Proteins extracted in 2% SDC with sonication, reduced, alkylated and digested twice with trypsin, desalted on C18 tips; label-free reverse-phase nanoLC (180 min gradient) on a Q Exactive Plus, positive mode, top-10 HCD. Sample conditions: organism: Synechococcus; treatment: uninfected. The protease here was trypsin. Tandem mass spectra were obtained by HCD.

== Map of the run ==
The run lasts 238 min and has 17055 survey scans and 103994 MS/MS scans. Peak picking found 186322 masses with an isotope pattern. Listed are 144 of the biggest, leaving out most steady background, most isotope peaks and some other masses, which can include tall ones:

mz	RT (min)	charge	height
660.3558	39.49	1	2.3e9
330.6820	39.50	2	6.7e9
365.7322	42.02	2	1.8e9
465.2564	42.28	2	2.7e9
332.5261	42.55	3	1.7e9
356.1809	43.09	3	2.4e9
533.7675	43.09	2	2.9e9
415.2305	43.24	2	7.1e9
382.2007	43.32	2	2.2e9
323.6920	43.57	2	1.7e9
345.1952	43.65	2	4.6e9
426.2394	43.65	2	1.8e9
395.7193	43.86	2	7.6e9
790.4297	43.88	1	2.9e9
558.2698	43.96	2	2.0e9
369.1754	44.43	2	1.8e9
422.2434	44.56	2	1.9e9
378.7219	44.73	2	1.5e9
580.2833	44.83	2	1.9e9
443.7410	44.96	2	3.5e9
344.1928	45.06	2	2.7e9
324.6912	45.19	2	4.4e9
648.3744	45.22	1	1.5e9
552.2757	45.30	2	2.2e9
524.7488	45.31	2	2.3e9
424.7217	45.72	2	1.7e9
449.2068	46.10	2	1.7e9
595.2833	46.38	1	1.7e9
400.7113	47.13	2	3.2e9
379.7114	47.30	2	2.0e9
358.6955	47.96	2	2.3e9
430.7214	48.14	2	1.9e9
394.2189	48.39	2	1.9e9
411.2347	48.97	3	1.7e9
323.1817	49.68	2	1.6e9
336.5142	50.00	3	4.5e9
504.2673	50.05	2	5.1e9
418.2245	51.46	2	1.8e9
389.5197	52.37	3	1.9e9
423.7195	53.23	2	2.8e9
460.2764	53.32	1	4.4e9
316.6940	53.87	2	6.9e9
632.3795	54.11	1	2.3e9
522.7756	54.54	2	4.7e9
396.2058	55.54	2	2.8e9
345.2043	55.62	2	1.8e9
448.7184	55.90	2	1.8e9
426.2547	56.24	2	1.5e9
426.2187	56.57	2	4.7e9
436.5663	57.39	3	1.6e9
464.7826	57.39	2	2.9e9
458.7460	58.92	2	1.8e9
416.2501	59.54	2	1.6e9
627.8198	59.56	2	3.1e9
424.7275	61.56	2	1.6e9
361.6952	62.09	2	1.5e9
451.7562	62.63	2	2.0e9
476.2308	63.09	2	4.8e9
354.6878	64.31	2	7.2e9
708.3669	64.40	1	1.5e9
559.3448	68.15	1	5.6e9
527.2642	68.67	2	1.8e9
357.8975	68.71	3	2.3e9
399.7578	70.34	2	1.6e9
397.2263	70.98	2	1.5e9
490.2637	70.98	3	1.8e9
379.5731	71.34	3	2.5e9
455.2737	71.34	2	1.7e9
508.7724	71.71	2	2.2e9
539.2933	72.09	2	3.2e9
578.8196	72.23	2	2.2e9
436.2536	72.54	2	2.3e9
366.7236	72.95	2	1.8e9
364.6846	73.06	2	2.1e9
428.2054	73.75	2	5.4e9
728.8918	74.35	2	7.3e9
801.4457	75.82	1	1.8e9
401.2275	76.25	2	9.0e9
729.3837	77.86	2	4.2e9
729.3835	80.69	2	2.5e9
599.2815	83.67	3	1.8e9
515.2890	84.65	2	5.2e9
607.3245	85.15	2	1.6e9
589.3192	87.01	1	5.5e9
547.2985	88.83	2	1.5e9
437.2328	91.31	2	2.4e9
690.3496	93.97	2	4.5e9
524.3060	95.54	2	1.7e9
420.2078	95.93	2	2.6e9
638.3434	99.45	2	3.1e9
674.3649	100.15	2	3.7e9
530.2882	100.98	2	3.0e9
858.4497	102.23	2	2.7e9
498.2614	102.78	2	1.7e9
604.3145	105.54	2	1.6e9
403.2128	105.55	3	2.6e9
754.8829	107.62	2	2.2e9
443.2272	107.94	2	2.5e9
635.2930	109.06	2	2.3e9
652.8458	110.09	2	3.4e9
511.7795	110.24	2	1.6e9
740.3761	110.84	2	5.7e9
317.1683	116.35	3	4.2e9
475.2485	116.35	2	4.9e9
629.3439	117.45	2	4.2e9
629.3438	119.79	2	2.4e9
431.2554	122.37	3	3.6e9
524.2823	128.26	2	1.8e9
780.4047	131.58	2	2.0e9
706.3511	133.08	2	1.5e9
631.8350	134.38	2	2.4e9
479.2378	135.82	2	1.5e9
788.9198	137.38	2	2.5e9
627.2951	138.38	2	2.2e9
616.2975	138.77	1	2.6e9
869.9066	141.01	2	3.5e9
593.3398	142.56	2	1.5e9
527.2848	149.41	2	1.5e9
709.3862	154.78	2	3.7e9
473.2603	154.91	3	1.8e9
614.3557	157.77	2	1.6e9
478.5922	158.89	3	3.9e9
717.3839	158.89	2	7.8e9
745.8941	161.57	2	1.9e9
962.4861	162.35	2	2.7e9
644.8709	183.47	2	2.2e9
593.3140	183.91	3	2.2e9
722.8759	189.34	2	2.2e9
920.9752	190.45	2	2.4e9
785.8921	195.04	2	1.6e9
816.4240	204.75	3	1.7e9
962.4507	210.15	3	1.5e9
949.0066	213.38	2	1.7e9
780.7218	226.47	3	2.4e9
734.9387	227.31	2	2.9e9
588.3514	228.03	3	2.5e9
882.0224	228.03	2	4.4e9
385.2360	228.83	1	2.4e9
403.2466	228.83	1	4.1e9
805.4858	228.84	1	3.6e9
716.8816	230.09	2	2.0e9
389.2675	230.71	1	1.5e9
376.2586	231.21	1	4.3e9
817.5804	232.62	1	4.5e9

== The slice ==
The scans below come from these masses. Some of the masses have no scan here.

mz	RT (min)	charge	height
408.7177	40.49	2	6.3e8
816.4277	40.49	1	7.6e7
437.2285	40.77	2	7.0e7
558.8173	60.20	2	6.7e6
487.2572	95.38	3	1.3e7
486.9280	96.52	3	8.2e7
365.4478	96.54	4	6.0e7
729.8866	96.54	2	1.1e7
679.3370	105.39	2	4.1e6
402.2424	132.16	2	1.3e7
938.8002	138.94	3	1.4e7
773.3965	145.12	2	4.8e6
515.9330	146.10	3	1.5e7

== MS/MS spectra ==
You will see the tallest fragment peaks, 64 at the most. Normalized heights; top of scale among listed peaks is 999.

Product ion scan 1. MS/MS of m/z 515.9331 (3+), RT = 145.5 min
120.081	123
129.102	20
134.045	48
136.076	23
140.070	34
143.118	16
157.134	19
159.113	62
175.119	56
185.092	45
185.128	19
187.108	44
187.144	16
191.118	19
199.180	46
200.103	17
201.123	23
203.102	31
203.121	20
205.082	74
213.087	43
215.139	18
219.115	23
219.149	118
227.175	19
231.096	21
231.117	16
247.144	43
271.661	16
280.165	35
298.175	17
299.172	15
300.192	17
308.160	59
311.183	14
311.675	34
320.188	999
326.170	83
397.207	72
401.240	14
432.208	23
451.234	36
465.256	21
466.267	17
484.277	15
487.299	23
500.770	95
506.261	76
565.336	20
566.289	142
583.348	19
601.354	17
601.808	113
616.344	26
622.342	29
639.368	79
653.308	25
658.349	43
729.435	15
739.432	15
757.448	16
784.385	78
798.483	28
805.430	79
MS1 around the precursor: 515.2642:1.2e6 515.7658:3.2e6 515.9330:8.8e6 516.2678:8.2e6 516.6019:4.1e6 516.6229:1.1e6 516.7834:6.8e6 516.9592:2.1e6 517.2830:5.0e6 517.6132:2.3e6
Ion assignments:
320.19: y5 2+
566.29: y9 2+
120.08: imm F
219.15: int VF-CO
601.81: y10 2+
500.77: y8 2+
326.17: b3-H2O
639.37: y5
397.21: b4-H2O
175.12: y1
658.35: y11 2+
213.09: b2-H2O
247.14: int VF
451.23: y7 2+
311.68: y5-NH3 2+
203.10: a2
622.34: y5-NH3
231.10: b2
465.26: int PPNR
203.12: int MV-CO
157.13: int LA-CO
185.13: int LA
215.14: int TL
187.14: int TL-CO
271.66: y4 2+
231.12: int MV
Possible identities:
1. ETLAMVFDPPNRR (confidence 0.99)

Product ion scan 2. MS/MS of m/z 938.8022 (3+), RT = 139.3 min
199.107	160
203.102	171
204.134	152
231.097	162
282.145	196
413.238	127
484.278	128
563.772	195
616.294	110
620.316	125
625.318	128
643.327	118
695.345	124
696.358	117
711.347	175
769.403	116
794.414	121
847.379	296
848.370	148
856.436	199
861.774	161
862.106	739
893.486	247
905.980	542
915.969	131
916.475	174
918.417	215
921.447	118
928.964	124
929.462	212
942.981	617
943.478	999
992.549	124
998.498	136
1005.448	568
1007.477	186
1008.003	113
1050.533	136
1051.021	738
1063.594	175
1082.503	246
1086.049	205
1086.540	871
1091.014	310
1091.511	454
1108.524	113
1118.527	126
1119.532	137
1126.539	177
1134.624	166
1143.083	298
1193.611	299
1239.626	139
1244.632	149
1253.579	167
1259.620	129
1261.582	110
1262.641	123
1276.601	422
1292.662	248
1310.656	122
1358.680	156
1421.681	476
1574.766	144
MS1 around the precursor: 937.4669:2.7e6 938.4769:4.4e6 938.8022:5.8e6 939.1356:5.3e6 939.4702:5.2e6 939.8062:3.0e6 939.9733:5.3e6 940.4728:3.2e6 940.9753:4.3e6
Ion assignments:
943.48: y17 2+
1086.54: y20 2+
862.11: y24 3+
1051.02: y19 2+
1193.61: y22 2+
1143.08: y21 2+
1292.66: y24 2+
893.49: y7
929.46: b9
1063.59: y9
203.10: a2
1134.62: y10
231.10: b2
1574.77: y14
998.50: y18-H2O 2+
625.32: b6-H2O
484.28: int PTTLA
413.24: int PTTL
992.55: y8
695.35: y5
794.41: y6
643.33: b6
696.36: b7-H2O
Possible identities:
1. TEPTTLASQPN(deam)VDTSHAAVVVQQTYR (confidence 0.70)
2. another sequence or form (confidence 0.30)

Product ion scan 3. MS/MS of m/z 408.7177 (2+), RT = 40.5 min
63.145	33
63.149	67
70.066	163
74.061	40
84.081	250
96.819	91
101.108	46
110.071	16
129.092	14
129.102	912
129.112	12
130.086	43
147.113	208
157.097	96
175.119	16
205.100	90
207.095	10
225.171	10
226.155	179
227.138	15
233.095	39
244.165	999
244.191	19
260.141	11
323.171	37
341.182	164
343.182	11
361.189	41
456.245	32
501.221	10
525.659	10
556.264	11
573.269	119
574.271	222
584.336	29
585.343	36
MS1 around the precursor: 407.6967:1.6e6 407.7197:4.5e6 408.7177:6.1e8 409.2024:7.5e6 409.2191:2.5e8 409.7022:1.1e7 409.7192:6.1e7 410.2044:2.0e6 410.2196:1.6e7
Ion assignments:
244.17: y2
129.10: y1-H2O
84.08: imm K-NH3
147.11: y1
226.16: y2-H2O
341.18: y3-H2O
70.07: imm P
573.27: b5
205.10: a2
101.11: imm K
130.09: y1-NH3
361.19: b3
74.06: a1
233.10: b2
456.25: y4
584.34: y5
227.14: y2-NH3
260.14: int MK
343.18: b3-H2O
Possible identities:
1. TMKPDPK (confidence 0.98)

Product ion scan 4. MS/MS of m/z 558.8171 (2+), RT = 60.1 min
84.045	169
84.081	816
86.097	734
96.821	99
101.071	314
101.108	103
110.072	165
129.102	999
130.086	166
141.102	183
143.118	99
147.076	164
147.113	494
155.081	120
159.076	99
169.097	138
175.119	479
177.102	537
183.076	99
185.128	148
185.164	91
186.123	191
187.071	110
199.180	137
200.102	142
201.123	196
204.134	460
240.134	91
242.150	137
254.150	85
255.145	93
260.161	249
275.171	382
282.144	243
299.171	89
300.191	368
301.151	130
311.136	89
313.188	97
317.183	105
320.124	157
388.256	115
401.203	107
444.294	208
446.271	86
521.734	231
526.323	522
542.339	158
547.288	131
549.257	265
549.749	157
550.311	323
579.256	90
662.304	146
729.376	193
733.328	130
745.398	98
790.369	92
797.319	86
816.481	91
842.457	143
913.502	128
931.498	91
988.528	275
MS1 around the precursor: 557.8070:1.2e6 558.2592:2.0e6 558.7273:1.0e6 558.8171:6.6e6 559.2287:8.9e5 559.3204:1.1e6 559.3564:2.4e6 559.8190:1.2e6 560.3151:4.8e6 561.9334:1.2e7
Ion assignments:
129.10: y1-H2O
84.08: imm K-NH3
86.10: imm L/I
147.11: y1
204.13: y2
275.17: y3
988.53: y10
729.38: b7
186.12: b2
130.09: y1-NH3
842.46: b8
169.10: b2-NH3
242.15: int IAG
301.15: b3
913.50: b9
388.26: y4
101.11: a1
816.48: y8
Possible identities:
1. KGDTVQ(deam)VIAGK (confidence 0.95)

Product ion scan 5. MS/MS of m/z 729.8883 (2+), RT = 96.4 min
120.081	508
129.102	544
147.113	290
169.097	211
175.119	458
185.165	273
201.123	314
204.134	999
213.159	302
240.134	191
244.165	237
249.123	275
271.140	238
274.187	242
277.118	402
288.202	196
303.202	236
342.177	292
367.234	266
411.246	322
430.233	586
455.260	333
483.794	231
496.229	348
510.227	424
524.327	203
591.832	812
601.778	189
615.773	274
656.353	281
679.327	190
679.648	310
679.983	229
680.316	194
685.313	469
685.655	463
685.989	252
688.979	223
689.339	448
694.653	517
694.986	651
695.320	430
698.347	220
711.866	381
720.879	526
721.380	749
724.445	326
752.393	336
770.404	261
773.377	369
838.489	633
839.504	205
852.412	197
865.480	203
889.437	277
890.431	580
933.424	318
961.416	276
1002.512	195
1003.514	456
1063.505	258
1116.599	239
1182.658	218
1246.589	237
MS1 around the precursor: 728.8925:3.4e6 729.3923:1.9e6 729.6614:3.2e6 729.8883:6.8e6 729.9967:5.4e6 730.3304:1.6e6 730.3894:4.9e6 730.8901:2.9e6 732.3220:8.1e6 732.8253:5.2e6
Ion assignments:
591.83: y10 2+
721.38: precursor-NH3 2+
838.49: y7
720.88: precursor-H2O 2+
120.08: imm F
175.12: y1
277.12: b2
724.45: y6
411.25: y3
656.35: y11 2+
249.12: a2
274.19: y2
483.79: y8 2+
1182.66: y10
524.33: y4
Possible identities:
1. FETDKNSLLHVR (confidence 0.99)

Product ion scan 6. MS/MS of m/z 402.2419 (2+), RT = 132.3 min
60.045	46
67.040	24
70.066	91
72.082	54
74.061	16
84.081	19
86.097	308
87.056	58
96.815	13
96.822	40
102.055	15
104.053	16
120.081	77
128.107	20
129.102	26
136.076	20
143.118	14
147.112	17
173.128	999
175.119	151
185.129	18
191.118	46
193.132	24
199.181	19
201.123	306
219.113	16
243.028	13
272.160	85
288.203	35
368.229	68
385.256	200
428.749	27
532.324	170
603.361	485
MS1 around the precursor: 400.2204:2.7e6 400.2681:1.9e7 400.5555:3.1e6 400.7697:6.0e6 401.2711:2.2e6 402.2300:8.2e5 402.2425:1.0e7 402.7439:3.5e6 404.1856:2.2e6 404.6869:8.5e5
Ion assignments:
173.13: a2
603.36: y5
86.10: imm L/I
201.12: b2
385.26: y3
532.32: y4
175.12: y1
70.07: imm P
272.16: b3
120.08: imm F
368.23: y3-NH3
191.12: int AF-CO
60.05: a1
288.20: y2
185.13: int LA
219.11: int AF
Possible identities:
1. SLAFPLR (confidence 0.99)

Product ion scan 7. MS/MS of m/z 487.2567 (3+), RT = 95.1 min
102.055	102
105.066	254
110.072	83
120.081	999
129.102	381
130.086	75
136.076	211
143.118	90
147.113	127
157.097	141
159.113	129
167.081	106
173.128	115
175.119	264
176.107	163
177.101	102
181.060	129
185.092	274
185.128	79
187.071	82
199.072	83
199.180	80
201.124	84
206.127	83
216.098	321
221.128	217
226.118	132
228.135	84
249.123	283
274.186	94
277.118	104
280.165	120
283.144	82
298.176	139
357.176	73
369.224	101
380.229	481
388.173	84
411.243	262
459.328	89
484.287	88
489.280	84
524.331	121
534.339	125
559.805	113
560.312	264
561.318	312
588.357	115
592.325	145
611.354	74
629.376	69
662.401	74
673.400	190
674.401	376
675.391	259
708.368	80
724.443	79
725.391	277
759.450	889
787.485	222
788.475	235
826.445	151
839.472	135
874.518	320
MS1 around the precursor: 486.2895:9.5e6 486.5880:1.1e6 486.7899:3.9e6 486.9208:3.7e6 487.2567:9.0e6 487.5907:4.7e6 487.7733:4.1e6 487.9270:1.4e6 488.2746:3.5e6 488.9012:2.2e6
Compared with scan 5, this peptide measures about 0.99 Da heavier. Shared peaks include that scan's b2, y1, y2, y3, y4 and y6. Moved by the same mass, divided by the ion's charge: that scan's y7 to 839.47, y8 2+ to 484.29, y10 2+ to 592.33.
Ion assignments:
120.08: imm F
249.12: a2
175.12: y1
411.24: y3
592.33: y10 2+
839.47: y7
524.33: y4
277.12: b2
102.06: imm E
274.19: y2
484.29: y8 2+
110.07: imm H
206.13: y3 2+
724.44: y6
Possible identities:
1. FETDKN(deam)SLLHVR (confidence 0.95)

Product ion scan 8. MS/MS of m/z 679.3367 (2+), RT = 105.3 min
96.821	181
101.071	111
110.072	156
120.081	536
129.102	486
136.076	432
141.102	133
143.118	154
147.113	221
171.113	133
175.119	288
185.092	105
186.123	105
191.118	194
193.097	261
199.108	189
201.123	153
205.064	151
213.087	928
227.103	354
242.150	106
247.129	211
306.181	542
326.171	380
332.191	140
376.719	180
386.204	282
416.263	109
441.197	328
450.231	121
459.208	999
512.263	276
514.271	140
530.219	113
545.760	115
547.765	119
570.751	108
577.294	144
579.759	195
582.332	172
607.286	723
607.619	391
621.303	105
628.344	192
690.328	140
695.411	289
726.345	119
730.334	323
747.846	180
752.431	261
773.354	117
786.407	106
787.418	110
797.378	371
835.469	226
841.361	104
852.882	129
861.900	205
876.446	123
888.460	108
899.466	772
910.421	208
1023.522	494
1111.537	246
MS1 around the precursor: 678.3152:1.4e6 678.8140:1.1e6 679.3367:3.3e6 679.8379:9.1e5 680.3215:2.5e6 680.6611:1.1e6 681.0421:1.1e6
Ion assignments:
459.21: y4
899.47: b8
326.17: int PDL
441.20: y4-H2O
695.41: b6
386.20: b3
752.43: b7
1111.54: b10
835.47: b8-CH4SO
247.13: y2
376.72: b7 2+
514.27: int PVLGM(ox)
547.77: b10-NH3 2+
Possible identities:
1. KAE(cam)PVLGM(ox)PDLD (confidence 0.35)
2. K(cam)AEPVLGM(ox)PDLD (confidence 0.25)
3. (cam)-KAEPVLGM(ox)PDLD (confidence 0.15)
4. another sequence or form (confidence 0.25)
Localization is not certain.

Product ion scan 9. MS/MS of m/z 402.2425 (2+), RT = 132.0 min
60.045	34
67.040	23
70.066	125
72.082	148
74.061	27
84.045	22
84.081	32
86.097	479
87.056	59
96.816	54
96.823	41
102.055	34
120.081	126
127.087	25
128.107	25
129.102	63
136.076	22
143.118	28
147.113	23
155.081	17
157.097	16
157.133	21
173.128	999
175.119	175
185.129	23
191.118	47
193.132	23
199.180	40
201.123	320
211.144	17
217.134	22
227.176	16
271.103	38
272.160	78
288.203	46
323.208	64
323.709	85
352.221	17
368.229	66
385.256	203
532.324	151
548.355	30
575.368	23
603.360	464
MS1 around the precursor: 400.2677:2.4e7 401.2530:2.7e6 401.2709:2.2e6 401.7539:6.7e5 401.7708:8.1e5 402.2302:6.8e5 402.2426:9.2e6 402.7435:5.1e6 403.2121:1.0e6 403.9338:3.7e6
Same precursor as scan 6 and at about the same time. Recurring here: that scan's b2, b3, y1, y2, y3, y4 and y5.
Ion assignments:
173.13: a2
86.10: imm L/I
603.36: y5
201.12: b2
385.26: y3
175.12: y1
532.32: y4
120.08: imm F
70.07: imm P
272.16: b3
368.23: y3-NH3
288.20: y2
60.05: a1
185.13: int LA
157.13: int LA-CO
211.14: int PL
Possible identities:
1. SLAFPLR (confidence 0.99)

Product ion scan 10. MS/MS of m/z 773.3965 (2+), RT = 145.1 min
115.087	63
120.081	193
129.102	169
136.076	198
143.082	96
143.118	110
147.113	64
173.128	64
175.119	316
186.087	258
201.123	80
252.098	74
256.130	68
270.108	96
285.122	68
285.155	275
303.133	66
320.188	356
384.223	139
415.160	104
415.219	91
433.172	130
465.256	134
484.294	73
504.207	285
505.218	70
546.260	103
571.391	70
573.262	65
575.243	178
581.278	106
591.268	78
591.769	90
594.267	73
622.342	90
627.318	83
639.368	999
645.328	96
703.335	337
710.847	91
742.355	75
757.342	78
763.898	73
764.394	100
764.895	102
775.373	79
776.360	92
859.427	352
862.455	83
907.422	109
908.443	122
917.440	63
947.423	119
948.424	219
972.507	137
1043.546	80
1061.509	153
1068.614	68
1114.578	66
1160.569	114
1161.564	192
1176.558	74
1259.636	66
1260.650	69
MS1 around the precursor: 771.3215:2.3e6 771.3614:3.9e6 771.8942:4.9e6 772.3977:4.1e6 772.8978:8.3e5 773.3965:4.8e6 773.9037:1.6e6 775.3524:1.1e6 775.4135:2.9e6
Ion assignments:
639.37: y5
175.12: y1
120.08: imm F
465.26: int PPNR
907.42: b8
546.26: b5
764.90: precursor-H2O 2+ M+1
764.39: precursor-H2O 2+
645.33: b6
415.22: b4
622.34: y5-NH3
627.32: b6-H2O
Possible identities:
1. ETLAMVFDPPNRR (confidence 0.90)

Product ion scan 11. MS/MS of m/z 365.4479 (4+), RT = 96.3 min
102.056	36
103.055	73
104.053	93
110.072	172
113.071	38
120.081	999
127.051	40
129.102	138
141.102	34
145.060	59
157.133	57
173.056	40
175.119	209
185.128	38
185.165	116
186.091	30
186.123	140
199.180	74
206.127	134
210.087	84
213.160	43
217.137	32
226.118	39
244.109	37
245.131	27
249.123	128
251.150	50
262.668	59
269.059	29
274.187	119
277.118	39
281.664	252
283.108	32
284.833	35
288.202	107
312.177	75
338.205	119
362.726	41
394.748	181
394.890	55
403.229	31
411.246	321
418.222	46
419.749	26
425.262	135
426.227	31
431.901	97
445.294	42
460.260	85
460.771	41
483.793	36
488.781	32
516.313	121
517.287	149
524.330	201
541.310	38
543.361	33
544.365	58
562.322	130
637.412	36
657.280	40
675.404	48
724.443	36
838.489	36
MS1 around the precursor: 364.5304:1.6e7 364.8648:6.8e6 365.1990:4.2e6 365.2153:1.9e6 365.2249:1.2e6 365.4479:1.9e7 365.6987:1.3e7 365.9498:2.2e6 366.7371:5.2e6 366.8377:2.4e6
The same neutral mass as scan 5, in a different charge state and at about the same time. The peaks in common include scan 5's b2, y1, y2, y3, y4, y6, y7 and y8 2+.
Ion assignments:
120.08: imm F
411.25: y3
175.12: y1
524.33: y4
110.07: imm H
206.13: y3 2+
249.12: a2
274.19: y2
262.67: y4 2+
394.89: y10 3+
251.15: int LH
362.73: y6 2+
277.12: b2
541.31: y9 2+
724.44: y6
102.06: imm E
838.49: y7
483.79: y8 2+
637.41: y5
419.75: y7 2+
Possible identities:
1. FETDKNSLLHVR (confidence 0.99)

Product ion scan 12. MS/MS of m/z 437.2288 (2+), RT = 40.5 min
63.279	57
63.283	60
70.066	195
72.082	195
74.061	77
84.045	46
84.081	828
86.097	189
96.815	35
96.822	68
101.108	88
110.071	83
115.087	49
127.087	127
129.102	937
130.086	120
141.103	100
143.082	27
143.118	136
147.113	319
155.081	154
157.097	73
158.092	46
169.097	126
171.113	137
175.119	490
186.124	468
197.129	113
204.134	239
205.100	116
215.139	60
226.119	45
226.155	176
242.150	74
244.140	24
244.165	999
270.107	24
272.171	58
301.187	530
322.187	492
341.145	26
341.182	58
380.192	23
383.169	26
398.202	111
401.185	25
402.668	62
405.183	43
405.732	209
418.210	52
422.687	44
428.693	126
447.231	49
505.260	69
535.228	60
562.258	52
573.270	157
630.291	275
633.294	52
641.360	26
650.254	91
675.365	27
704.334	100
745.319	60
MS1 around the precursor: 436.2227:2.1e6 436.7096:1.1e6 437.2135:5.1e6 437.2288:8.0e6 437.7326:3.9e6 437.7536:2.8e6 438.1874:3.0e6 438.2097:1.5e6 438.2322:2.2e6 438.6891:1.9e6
Ion assignments:
244.17: y2
129.10: y1-H2O
84.08: imm K-NH3
147.11: y1
630.29: b5
70.07: imm P
226.16: y2-H2O
130.09: y1-NH3
205.10: a2
398.20: int K(cam)PD
101.11: imm K
74.06: a1
341.18: y3-H2O
418.21: b3
641.36: y5
401.19: b3-NH3
Possible identities:
1. TMK(cam)PDPK (confidence 0.35)
2. (cam)-TMKPDPK (confidence 0.10)
3. another sequence or form (confidence 0.55)
Localization is not certain.

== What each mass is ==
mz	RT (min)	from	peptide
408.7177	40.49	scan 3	TMKPDPK
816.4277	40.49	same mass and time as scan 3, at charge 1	TMKPDPK
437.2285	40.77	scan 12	TMK(cam)PDPK (only a guess)
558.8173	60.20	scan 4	KGDTVQ(deam)VIAGK
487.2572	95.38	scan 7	FETDKN(deam)SLLHVR
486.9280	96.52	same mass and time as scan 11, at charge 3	FETDKNSLLHVR
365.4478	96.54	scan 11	FETDKNSLLHVR
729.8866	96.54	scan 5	FETDKNSLLHVR
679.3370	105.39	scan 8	KAE(cam)PVLGM(ox)PDLD (only a guess)
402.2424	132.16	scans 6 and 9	SLAFPLR
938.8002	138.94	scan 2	TEPTTLASQPN(deam)VDTSHAAVVVQQTYR (uncertain)
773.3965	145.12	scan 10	ETLAMVFDPPNRR
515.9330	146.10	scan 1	ETLAMVFDPPNRR